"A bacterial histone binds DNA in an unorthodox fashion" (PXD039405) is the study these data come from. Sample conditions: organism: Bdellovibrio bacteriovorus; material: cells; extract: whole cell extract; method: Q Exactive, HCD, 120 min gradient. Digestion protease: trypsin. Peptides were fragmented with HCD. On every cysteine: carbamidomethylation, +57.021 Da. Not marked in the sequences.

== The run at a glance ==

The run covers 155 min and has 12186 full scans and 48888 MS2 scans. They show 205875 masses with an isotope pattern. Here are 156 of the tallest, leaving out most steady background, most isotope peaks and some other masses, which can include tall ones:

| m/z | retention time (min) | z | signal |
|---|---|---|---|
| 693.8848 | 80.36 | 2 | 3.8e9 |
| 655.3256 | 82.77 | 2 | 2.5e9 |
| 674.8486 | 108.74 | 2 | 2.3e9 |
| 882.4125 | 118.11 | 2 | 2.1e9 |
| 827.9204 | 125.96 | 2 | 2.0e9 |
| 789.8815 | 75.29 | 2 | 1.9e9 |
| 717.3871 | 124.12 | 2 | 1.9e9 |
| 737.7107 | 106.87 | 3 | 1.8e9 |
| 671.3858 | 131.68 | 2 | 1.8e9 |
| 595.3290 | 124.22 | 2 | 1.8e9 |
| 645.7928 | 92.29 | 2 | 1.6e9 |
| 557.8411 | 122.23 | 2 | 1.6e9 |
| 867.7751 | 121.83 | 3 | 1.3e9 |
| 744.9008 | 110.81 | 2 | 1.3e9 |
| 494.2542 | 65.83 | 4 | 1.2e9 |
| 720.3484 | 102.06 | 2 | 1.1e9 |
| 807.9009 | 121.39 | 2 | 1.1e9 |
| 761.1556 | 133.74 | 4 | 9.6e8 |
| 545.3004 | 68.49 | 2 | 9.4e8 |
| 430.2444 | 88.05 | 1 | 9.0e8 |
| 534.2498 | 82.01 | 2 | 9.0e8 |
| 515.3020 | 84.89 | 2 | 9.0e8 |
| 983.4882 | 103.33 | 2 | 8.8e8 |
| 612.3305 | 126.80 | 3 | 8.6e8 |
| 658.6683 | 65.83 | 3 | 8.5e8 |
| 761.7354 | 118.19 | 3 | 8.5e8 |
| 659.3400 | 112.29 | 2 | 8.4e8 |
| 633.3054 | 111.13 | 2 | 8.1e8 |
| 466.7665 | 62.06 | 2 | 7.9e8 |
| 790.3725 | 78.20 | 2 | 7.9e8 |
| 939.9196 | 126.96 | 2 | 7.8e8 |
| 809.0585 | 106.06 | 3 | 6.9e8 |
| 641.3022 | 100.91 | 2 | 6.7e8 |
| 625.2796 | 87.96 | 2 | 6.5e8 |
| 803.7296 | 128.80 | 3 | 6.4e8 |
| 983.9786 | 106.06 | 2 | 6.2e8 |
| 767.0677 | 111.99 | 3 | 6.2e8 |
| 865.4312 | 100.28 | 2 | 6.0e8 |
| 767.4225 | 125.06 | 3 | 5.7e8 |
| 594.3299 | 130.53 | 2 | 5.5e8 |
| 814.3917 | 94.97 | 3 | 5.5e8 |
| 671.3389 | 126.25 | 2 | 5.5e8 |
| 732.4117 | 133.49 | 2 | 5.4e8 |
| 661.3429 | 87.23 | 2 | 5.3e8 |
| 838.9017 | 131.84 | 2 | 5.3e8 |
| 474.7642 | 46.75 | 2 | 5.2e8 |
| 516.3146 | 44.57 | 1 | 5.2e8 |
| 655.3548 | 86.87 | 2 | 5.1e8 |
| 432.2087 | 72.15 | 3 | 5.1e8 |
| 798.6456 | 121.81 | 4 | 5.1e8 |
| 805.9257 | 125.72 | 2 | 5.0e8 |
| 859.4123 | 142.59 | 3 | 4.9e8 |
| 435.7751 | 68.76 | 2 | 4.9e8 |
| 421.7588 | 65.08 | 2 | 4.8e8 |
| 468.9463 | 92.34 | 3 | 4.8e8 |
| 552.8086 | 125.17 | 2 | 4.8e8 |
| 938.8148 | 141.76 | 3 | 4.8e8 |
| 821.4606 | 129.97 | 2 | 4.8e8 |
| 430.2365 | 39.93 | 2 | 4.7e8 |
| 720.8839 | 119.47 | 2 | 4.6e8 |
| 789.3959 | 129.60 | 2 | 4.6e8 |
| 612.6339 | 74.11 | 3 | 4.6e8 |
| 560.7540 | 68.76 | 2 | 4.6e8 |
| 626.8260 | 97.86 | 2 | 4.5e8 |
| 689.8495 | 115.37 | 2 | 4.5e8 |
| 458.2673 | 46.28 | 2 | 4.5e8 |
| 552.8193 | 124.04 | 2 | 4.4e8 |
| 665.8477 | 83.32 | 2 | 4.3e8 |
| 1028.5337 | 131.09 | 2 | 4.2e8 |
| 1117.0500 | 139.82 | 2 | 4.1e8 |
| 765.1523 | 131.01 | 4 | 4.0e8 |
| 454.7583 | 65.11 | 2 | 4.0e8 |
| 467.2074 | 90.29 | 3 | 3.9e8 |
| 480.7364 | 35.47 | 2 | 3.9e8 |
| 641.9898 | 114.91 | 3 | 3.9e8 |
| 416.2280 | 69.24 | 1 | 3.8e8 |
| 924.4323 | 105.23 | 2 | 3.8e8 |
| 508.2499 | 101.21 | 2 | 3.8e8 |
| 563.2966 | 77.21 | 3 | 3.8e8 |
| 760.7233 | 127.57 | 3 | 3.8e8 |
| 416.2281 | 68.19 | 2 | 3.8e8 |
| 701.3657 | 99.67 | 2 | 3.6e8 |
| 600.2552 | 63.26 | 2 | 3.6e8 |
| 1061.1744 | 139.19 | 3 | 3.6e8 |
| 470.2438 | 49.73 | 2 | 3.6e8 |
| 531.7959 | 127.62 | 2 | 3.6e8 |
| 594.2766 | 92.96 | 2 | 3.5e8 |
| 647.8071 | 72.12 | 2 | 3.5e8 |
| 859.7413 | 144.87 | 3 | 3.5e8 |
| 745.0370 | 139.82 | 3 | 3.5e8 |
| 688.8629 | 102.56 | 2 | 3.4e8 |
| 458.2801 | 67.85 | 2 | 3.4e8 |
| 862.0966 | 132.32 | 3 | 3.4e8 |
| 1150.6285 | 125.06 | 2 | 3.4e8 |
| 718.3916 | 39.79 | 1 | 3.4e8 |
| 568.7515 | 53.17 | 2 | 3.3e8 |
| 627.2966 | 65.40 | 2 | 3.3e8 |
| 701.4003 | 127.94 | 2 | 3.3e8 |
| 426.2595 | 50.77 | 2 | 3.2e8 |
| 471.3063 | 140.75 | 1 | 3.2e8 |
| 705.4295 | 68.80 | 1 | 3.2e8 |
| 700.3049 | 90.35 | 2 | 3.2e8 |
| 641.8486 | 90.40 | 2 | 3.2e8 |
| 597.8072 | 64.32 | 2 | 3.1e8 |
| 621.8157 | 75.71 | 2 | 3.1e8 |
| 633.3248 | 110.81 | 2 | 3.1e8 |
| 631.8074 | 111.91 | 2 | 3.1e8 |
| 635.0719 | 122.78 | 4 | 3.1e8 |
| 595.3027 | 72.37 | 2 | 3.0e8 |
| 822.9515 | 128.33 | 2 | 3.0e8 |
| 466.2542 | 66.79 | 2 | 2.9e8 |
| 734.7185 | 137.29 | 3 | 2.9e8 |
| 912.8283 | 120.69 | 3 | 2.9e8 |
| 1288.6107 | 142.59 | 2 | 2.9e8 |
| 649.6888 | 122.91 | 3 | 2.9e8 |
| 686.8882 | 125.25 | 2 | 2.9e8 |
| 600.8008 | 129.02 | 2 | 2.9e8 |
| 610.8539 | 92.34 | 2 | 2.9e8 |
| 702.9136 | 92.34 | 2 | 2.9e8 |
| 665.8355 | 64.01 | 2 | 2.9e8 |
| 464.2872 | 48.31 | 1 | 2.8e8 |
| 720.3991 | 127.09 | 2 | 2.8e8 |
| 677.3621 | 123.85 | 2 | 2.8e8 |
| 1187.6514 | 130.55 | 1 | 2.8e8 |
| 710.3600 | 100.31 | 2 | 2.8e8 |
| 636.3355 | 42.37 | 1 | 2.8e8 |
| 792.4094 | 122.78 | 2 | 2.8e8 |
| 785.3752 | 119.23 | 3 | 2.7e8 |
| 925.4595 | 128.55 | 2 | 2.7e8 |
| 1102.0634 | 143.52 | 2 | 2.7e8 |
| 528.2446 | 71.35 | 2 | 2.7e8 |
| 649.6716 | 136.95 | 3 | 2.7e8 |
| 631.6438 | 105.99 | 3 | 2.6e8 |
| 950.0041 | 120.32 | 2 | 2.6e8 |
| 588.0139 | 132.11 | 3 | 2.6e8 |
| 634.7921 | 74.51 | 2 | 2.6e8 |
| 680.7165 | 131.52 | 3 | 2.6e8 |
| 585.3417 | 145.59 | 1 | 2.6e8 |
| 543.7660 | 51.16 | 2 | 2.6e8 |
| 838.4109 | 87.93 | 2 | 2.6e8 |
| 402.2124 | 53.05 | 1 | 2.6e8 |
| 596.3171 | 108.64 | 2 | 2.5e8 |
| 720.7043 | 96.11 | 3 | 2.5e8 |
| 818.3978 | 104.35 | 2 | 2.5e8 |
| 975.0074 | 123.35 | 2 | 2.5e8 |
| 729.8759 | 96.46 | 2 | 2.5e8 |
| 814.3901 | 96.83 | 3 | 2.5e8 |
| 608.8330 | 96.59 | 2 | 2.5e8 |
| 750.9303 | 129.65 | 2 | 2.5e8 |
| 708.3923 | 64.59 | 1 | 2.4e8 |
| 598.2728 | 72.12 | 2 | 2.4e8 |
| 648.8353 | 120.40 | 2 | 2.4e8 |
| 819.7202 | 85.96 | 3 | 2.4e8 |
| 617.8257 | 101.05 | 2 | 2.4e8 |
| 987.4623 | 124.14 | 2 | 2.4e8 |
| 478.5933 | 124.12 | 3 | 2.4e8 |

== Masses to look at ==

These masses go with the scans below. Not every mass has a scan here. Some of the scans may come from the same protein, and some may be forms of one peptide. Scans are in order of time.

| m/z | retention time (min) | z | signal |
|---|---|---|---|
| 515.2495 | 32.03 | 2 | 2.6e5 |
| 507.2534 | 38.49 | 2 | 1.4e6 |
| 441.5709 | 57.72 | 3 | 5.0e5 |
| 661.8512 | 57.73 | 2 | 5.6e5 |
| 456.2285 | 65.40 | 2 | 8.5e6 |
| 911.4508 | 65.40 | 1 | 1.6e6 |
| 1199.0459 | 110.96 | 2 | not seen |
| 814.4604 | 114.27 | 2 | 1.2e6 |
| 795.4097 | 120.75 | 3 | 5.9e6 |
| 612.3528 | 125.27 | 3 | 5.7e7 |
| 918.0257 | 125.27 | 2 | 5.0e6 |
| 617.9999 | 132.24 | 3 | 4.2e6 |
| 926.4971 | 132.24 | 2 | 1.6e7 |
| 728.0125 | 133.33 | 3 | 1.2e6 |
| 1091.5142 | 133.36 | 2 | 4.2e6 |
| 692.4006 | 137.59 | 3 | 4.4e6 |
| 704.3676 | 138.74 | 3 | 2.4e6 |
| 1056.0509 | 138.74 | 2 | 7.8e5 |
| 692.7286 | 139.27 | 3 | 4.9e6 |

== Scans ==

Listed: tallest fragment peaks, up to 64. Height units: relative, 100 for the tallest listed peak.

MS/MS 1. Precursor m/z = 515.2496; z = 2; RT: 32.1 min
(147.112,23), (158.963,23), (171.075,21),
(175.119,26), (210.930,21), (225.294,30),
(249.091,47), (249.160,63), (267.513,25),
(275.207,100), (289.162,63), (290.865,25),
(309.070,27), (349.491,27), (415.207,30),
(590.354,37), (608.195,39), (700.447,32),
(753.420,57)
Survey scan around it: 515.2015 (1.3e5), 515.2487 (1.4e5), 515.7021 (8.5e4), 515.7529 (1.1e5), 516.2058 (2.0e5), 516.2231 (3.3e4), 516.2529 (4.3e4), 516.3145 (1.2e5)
Fragment assignments: 147.112 (y1), 275.207 (y2), 590.354 (y5), 753.420 (y6), 249.091 (a2)
Best hit: M[Oxidation]EYVTDKK (secure)
From: Elongation factor 4 (lepA, P60930)

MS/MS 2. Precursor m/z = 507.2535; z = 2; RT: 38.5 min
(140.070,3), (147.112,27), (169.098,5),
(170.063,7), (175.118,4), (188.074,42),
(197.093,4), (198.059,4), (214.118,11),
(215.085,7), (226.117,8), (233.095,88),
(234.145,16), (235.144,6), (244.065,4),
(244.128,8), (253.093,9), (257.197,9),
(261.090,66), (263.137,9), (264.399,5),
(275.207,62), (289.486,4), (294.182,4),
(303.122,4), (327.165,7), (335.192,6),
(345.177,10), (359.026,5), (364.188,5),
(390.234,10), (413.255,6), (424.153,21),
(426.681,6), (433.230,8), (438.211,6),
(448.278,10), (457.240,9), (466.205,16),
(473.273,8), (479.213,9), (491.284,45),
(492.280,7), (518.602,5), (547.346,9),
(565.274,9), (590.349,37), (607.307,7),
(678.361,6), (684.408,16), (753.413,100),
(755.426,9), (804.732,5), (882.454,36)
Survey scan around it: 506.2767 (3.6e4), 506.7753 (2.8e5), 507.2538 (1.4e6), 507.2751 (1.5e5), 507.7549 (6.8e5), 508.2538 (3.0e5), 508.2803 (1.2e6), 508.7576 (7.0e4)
Relative to scan 1, the neutral mass is about 15.99 Da lighter. The peaks in common include that scan's y1, y2, y5 and y6.
Fragment assignments: 147.112 (y1), 275.207 (y2), 390.234 (y3), 491.284 (y4), 590.349 (y5), 753.413 (y6), 882.454 (y7), 261.090 (b2), 424.153 (b3), 257.197 (y2-H2O), 473.273 (y4-H2O), 233.095 (a2), 235.144 (int YV-CO), 244.128 (int DK), 263.137 (int YV), 327.165 (int TDK-H2O), 345.177 (int TDK), 364.188 (int YVT), 479.213 (int YVTD)
Best hit: MEYVTDKK (secure)
From: Elongation factor 4 (lepA, P60930)
Likely also present: VNDHVLTSK (2+, m/z 506.77): 214.118 (b2), 234.145 (y2), 335.192 (y3), 448.278 (y4), 466.205 (b4), 547.346 (y5), 565.274 (b5)

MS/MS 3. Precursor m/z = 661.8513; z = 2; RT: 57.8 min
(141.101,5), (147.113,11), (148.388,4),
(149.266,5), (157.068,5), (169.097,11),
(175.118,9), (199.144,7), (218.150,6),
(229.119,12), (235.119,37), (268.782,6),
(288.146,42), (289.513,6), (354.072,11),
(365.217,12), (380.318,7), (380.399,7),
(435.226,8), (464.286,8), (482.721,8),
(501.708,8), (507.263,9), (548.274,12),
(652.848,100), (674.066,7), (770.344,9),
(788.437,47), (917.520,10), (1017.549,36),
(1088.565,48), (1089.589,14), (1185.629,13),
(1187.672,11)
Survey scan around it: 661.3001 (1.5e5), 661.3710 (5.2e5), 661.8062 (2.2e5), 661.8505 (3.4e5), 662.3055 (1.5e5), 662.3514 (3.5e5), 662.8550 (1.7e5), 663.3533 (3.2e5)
Fragment assignments: 175.118 (y1), 507.263 (y4), 788.437 (y7), 1017.549 (y9), 1088.565 (y10), 1185.629 (y11), 235.119 (b2), 288.146 (b3-H2O), 652.848 (p-H2O++), 141.101 (int PA-CO), 169.097 (int PA)
Best hit: HPATQPLAGFQR (secure)
From: Elongation factor 4 (lepA, P60930)

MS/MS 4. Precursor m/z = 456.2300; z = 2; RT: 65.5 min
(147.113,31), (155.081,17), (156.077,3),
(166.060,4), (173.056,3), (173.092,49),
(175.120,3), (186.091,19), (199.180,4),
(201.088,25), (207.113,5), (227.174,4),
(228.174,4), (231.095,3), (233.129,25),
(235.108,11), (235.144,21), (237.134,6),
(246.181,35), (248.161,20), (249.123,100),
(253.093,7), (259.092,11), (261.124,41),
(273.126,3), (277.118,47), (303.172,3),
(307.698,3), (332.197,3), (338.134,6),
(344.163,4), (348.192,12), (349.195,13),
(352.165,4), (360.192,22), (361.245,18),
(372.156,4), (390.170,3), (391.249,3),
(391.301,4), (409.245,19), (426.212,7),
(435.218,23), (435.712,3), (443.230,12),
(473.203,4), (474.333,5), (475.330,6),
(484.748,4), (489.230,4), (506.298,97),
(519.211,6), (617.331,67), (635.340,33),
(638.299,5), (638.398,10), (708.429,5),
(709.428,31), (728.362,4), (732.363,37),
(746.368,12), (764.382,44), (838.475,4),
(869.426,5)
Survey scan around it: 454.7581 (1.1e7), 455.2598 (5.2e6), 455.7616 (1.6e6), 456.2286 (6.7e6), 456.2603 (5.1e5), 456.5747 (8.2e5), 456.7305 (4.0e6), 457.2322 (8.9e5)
Fragment assignments: 147.113 (y1), 246.181 (y2), 409.245 (y3), 506.298 (y4), 635.340 (y5), 764.382 (y6), 277.118 (b2), 617.331 (y5-H2O), 746.368 (y6-H2O), 249.123 (a2), 231.095 (int EE-CO), 233.129 (int PY-CO), 259.092 (int EE), 261.124 (int PY), 360.192 (int PYV), 519.211 (int EEPY)
Best hit: FEEPYVK (secure)
From: Elongation factor 4 (lepA, P60930)

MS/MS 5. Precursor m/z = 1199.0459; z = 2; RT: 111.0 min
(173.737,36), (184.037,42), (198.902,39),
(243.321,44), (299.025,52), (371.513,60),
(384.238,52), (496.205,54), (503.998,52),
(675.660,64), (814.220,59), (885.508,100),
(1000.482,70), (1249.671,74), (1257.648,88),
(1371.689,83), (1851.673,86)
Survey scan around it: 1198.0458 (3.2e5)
Fragment assignments: 885.508 (y8), 1257.648 (y12), 1371.689 (y13)
Best hit: TDGTEMM[Oxidation]LENPSGMPVETQIAK via the M+2 peak (outside chance); else TDGTEM[Oxidation]MLENPSGMPVETQIAK via the M+2 peak (outside chance)
From: Elongation factor 4 (lepA, P60930), if the peptide is right

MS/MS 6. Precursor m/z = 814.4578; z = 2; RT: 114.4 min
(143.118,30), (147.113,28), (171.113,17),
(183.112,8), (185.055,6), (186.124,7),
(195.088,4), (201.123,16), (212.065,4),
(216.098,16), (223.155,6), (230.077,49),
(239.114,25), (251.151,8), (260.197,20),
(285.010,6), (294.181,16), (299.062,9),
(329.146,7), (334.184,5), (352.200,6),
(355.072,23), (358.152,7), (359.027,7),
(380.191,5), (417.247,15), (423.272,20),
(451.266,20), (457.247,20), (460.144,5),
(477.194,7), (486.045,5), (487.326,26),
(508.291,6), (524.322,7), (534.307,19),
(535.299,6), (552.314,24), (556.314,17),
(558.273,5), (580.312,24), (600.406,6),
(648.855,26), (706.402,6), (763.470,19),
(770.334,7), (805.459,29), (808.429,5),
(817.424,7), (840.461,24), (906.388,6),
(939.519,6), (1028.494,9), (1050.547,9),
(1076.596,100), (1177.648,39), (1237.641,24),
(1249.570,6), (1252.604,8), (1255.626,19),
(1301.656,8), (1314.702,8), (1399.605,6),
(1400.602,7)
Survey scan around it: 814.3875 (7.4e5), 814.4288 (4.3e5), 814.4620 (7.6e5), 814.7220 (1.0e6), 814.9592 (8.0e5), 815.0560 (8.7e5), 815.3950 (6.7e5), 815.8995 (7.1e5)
Fragment assignments: 147.113 (y1), 260.197 (y2), 487.326 (y5), 600.406 (y6), 763.470 (y7), 1076.596 (y10), 1177.648 (y11), 1314.702 (y12), 201.123 (b2), 451.266 (b4), 552.314 (b5), 1028.494 (b9), 1255.626 (b12), 648.855 (y12-H2O++), 183.112 (b2-H2O), 534.307 (b5-H2O), 423.272 (a4), 524.322 (a5), 143.118 (int IG-CO), 171.113 (int IG), 223.155 (int LH-CO), 239.114 (int HT), 251.151 (int LH), 352.200 (int TLH), 477.194 (int PTDY)
Best hit: VTLHTPTDYIGGILK (secure)
From: Elongation factor 4 (lepA, P60930)
Likely also present: DNVSM[Oxidation]QVNAVVYFK (2+, m/z 815.40): 230.077 (b2), 294.181 (y2), 329.146 (b3), 457.247 (y3), 556.314 (y4), 840.461 (y7), 1301.656 (y11)

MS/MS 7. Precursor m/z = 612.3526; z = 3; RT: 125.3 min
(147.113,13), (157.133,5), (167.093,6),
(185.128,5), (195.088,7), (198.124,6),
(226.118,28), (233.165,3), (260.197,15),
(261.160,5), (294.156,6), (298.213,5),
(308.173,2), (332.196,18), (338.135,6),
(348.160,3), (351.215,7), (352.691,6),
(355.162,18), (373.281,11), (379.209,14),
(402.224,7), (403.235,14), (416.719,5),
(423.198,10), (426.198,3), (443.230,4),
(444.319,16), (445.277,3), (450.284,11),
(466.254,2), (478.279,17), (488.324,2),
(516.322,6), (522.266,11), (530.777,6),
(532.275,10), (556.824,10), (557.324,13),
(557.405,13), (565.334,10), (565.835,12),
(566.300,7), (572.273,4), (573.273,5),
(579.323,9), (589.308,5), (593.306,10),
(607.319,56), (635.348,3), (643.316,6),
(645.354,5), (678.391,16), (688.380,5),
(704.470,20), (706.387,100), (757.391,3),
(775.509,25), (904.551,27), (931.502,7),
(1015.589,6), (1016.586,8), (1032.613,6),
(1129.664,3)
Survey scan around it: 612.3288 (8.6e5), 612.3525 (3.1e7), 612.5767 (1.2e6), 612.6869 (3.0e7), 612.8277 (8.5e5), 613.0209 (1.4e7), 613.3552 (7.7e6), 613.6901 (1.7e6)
Fragment assignments: 147.113 (y1), 260.197 (y2), 373.281 (y3), 444.319 (y4), 557.405 (y5), 704.470 (y6), 775.509 (y7), 904.551 (y8), 1032.613 (y9), 1129.664 (y10), 565.334 (y10++), 185.128 (b2), 379.209 (b4), 478.279 (b5), 607.319 (b6), 706.387 (b7), 402.224 (b8++), 931.502 (b9), 466.254 (b9++), 530.777 (b10++), 566.300 (b11++), 1015.589 (y9-NH3), 556.824 (y10-NH3++), 589.308 (b6-H2O), 688.380 (b7-H2O), 522.266 (b10-NH3++), 157.133 (a2), 351.215 (a4), 450.284 (a5), 579.323 (a6), 678.391 (a7), 167.093 (int GH-CO), 195.088 (int GH), 198.124 (int PQ-CO), 226.118 (int PQ), 233.165 (int FL-CO), 261.160 (int FL), 294.156 (int GHV), 298.213 (int LAI), 308.173 (int IGH), 332.196 (int AFL), 355.162 (int PQE), 403.235 (int AFLA), 423.198 (int GHVE), 426.198 (int PQEA), 557.324 (y10-NH3++ iso1), 565.835 (y10++ iso1), 1016.586 (y9-NH3 iso1)
Best hit: AIGHVEVPQEAFLAILK (secure)
From: Elongation factor 4 (lepA, P60930)

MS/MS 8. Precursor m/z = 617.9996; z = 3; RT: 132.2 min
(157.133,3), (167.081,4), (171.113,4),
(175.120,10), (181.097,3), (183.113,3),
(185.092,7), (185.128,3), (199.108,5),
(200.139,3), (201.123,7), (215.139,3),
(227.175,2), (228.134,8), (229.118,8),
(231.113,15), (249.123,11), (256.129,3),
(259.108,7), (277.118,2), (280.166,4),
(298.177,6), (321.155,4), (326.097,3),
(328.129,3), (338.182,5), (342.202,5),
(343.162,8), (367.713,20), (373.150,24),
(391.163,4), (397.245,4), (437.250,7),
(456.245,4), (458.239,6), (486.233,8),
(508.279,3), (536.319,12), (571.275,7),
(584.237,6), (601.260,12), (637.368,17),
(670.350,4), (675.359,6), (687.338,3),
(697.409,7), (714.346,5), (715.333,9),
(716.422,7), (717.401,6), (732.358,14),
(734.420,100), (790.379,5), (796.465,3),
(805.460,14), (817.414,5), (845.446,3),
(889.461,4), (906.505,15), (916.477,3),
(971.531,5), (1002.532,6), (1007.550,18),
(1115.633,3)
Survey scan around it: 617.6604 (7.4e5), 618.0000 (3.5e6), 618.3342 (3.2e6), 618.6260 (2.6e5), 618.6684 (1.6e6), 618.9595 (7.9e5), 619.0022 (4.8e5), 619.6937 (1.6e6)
Fragment assignments: 175.120 (y1), 338.182 (y2), 437.250 (y3), 536.319 (y4), 637.368 (y5), 734.420 (y6), 367.713 (y6++), 805.460 (y7), 906.505 (y8), 1007.550 (y9), 277.118 (b2), 391.163 (b3), 732.358 (b6), 845.446 (b7), 321.155 (y2-NH3), 717.401 (y6-NH3), 259.108 (b2-H2O), 373.150 (b3-H2O), 486.233 (b4-H2O), 601.260 (b5-H2O), 714.346 (b6-H2O), 715.333 (b6-NH3), 249.123 (a2), 171.113 (int PT-CO), 181.097 (int PT-H2O), 183.113 (int TV-H2O), 199.108 (int PT), 200.139 (int NL-CO), 201.123 (int TV), 215.139 (int IT), 227.175 (int LI), 228.134 (int NL), 229.118 (int LD), 280.166 (int PTV-H2O), 298.177 (int PTV), 342.202 (int LDL), 343.162 (int NLD), 397.245 (int PTVV), 456.245 (int NLDL)
Best hit: EFNLDLITTAPTVVYR (secure)
From: Elongation factor 4 (lepA, P60930)

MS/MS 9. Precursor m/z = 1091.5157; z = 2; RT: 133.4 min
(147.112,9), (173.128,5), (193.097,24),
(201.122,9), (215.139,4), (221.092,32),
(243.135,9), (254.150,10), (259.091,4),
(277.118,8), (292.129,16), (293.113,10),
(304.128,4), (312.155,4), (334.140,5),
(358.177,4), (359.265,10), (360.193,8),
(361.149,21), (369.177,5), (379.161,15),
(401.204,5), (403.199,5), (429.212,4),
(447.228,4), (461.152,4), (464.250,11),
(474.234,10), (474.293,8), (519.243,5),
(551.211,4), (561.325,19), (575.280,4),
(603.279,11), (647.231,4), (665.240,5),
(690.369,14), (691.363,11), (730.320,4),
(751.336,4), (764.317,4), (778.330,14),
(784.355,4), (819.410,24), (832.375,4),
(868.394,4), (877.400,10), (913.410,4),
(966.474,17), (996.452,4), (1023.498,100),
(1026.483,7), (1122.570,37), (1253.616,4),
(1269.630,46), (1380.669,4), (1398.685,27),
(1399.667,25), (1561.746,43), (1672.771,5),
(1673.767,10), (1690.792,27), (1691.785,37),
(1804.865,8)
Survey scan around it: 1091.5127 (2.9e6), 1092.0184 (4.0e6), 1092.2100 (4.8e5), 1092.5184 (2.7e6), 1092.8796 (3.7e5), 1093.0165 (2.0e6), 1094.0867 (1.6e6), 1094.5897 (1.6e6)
Fragment assignments: 147.112 (y1), 359.265 (y3), 474.293 (y4), 561.325 (y5), 690.369 (y6), 819.410 (y7), 966.474 (y8), 1023.498 (y9), 1122.570 (y10), 1269.630 (y11), 1398.685 (y12), 1561.746 (y13), 1690.792 (y14), 221.092 (b2), 292.129 (b3), 379.161 (b4), 784.355 (b7), 913.410 (b8), 1380.669 (y12-H2O), 1672.771 (y14-H2O), 1673.767 (y14-NH3), 361.149 (b4-H2O), 474.234 (b5-H2O), 603.279 (b6-H2O), 193.097 (a2), 173.128 (int SL-CO), 201.122 (int SL), 215.139 (int LE-CO), 243.135 (int LE), 259.091 (int EE), 277.118 (int EF), 293.113 (int EY), 334.140 (int GFE), 401.204 (int ASLE), 461.152 (int EESD), 1691.785 (y14 iso1)
Best hit: GYASLEYEFVGFEESDLVK (secure)
From: Elongation factor 4 (lepA, P60930)

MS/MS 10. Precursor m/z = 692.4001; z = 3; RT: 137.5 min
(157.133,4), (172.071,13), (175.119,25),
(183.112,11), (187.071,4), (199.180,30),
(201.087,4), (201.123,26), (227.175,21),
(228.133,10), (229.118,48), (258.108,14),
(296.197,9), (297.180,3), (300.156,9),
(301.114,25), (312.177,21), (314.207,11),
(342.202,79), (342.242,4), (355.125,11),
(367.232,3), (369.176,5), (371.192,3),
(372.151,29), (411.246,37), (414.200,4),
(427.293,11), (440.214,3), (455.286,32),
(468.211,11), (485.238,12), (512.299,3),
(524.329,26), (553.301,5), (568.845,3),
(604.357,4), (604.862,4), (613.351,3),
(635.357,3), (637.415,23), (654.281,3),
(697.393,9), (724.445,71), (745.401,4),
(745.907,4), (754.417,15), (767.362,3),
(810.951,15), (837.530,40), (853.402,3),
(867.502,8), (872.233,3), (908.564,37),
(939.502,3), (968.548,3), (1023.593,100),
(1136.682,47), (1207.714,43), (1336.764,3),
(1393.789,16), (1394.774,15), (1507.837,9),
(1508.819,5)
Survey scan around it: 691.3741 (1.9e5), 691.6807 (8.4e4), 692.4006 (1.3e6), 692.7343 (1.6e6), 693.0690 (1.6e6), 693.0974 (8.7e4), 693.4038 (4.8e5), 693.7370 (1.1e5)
Fragment assignments: 175.119 (y1), 312.177 (y2), 411.246 (y3), 524.329 (y4), 637.415 (y5), 724.445 (y6), 837.530 (y7), 908.564 (y8), 1023.593 (y9), 512.299 (y9++), 1136.682 (y10), 568.845 (y10++), 1207.714 (y11), 604.357 (y11++), 1336.764 (y12), 1393.789 (y13), 697.393 (y13++), 1507.837 (y14), 754.417 (y14++), 810.951 (y15++), 867.502 (y16++), 229.118 (b2), 342.202 (b3), 455.286 (b4), 939.502 (b9), 745.401 (y14-H2O++), 745.907 (y14-NH3++), 201.123 (a2), 314.207 (a3), 427.293 (a4), 172.071 (int NG), 187.071 (int GE), 199.180 (int IL-CO), 201.087 (int EA), 227.175 (int IL), 228.133 (int IN), 258.108 (int GEA), 300.156 (int AID), 301.114 (int NGE), 371.192 (int GEAI), 372.151 (int NGEA), 414.200 (int INGE), 604.862 (y11++ iso1)
Best hit: LDILINGEAIDALSLIVHR (secure)
From: Elongation factor 4 (lepA, P60930)

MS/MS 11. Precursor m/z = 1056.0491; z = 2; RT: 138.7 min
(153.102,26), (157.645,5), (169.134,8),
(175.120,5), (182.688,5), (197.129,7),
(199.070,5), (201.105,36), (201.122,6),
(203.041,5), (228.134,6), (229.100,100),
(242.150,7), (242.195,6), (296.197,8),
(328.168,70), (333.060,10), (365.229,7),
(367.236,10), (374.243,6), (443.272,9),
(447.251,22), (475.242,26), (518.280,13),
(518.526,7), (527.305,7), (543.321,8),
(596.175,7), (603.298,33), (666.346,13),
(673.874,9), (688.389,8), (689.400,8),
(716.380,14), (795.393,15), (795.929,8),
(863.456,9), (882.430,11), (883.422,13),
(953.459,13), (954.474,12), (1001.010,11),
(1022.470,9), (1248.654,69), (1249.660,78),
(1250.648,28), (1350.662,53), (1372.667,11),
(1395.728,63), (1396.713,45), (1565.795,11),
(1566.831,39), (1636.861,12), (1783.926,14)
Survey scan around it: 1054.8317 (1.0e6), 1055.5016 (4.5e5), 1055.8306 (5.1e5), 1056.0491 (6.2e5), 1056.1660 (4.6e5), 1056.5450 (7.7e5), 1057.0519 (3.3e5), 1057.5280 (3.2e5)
Fragment assignments: 374.243 (y3), 666.346 (y5), 795.393 (y6), 882.430 (y7), 953.459 (y8), 1248.654 (y11), 1395.728 (y12), 1565.795 (y14), 1636.861 (y15), 1783.926 (y16), 229.100 (b2), 328.168 (b3), 475.242 (b4), 603.298 (b6), 716.380 (b7), 863.456 (b8), 201.105 (a2), 688.389 (a7), 169.134 (int PV-CO), 197.129 (int PV), 228.134 (int NL), 242.150 (int AGI), 296.197 (int PVV), 367.236 (int PVVA), 1249.660 (y11 iso1)
Best hit: PMVFAGIFPVVASEYENLK (secure)
From: Elongation factor 4 (lepA, P60930)

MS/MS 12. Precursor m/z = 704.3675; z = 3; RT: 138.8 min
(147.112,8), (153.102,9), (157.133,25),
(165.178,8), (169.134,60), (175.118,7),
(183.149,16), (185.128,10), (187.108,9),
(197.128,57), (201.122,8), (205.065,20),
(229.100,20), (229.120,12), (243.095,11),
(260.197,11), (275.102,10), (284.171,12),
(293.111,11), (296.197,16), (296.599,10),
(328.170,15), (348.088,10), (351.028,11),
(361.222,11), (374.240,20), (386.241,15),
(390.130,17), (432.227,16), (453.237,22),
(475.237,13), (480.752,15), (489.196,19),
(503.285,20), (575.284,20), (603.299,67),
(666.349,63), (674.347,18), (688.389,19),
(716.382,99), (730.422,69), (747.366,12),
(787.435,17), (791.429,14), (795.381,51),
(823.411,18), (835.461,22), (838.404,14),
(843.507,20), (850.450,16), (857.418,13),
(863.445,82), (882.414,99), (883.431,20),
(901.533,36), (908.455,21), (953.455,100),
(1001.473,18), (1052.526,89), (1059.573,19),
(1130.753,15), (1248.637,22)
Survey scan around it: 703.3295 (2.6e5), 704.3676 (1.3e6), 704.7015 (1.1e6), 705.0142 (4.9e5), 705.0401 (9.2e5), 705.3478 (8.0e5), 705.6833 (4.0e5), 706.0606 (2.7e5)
Same neutral mass as scan 11, at another charge and at about the same time. The peaks in common include that scan's b7, b8, y3, y5, y6, y7, y8 and y11.
Fragment assignments: 147.112 (y1), 260.197 (y2), 374.240 (y3), 503.285 (y4), 666.349 (y5), 795.381 (y6), 882.414 (y7), 953.455 (y8), 1052.526 (y9), 1248.637 (y11), 229.100 (b2), 328.170 (b3), 475.237 (b4), 603.299 (b6), 716.382 (b7), 863.445 (b8), 1059.573 (b10), 688.389 (a7), 169.134 (int PV-CO), 197.128 (int PV), 275.102 (int EY-H2O), 293.111 (int EY), 296.197 (int PVV)
Best hit: PMVFAGIFPVVASEYENLK (secure)
From: Elongation factor 4 (lepA, P60930)

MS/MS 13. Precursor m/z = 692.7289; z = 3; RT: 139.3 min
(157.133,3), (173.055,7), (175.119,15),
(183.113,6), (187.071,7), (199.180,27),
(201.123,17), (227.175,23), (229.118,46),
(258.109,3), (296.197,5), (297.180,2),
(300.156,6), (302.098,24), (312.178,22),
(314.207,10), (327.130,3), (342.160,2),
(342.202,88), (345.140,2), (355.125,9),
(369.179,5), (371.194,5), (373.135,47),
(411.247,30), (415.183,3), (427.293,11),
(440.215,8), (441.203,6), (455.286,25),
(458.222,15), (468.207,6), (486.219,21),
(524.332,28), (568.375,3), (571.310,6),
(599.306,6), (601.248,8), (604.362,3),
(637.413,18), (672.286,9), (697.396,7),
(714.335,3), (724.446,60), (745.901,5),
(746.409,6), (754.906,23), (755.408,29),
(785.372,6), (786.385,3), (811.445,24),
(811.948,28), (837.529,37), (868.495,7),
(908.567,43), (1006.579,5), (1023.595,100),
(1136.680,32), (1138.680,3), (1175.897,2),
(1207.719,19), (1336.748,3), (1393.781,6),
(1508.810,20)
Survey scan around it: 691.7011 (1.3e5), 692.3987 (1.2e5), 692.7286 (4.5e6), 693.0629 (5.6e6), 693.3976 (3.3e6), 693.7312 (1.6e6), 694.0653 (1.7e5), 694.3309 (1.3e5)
Compared with scan 10, this peptide measures about 0.99 Da heavier. Shared peaks include that scan's y8, y9, y10, y11, y11++, y12, y13 and y13++. Moved by the same mass, divided by the ion's charge: that scan's y14 to 1508.810, y14++ to 754.906, y15++ to 811.445.
Fragment assignments: 175.119 (y1), 312.178 (y2), 411.247 (y3), 524.332 (y4), 637.413 (y5), 724.446 (y6), 837.529 (y7), 908.567 (y8), 1023.595 (y9), 1136.680 (y10), 1207.719 (y11), 604.362 (y11++), 1336.748 (y12), 1393.781 (y13), 697.396 (y13++), 1508.810 (y14), 754.906 (y14++), 811.445 (y15++), 229.118 (b2), 342.202 (b3), 455.286 (b4), 568.375 (b5), 745.901 (y14-H2O++), 201.123 (a2), 314.207 (a3), 427.293 (a4), 173.055 (int N[Deamidated]G), 187.071 (int GE), 199.180 (int IL-CO), 227.175 (int IL), 258.109 (int GEA), 300.156 (int AID), 302.098 (int N[Deamidated]GE), 371.194 (int GEAI), 373.135 (int N[Deamidated]GEA), 415.183 (int IN[Deamidated]GE), 755.408 (y14++ iso1), 811.948 (y15++ iso1)
Best hit: LDILIN[Deamidated]GEAIDALSLIVHR (secure)
From: Elongation factor 4 (lepA, P60930)

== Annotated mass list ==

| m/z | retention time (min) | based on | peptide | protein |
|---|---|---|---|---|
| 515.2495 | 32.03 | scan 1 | M[Oxidation]EYVTDKK | lepA |
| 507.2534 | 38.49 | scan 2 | MEYVTDKK | lepA |
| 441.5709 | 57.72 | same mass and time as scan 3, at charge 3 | HPATQPLAGFQR | lepA |
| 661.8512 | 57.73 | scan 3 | HPATQPLAGFQR | lepA |
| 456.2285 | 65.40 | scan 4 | FEEPYVK | lepA |
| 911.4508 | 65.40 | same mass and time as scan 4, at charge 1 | FEEPYVK | lepA |
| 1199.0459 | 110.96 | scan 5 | TDGTEMM[Oxidation]LENPSGMPVETQIAK via the M+2 peak (only a guess) | lepA, if the peptide is right |
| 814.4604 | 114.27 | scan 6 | VTLHTPTDYIGGILK | lepA |
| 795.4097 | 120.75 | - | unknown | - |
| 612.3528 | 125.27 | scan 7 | AIGHVEVPQEAFLAILK | lepA |
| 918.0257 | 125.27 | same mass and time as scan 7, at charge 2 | AIGHVEVPQEAFLAILK | lepA |
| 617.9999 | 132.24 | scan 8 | EFNLDLITTAPTVVYR | lepA |
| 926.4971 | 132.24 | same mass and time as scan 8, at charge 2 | EFNLDLITTAPTVVYR | lepA |
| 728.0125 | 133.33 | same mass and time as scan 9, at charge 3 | GYASLEYEFVGFEESDLVK | lepA |
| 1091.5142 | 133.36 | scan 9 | GYASLEYEFVGFEESDLVK | lepA |
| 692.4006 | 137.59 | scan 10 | LDILINGEAIDALSLIVHR | lepA |
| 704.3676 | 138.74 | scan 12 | PMVFAGIFPVVASEYENLK | lepA |
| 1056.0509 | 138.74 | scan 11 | PMVFAGIFPVVASEYENLK | lepA |
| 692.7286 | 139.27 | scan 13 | LDILIN[Deamidated]GEAIDALSLIVHR | lepA |

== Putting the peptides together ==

- Scans 1, 2, 3, 4, 6, 7, 8, 9, 10, 11, 12 and 13: 9 peptides of Elongation factor 4 (lepA, P60930). These scans cover residues 281-292, 295-313, 360-375, 401-422, 434-441, 467-504 and 580-596 of its 599 residues. Scan 5 may belong here too.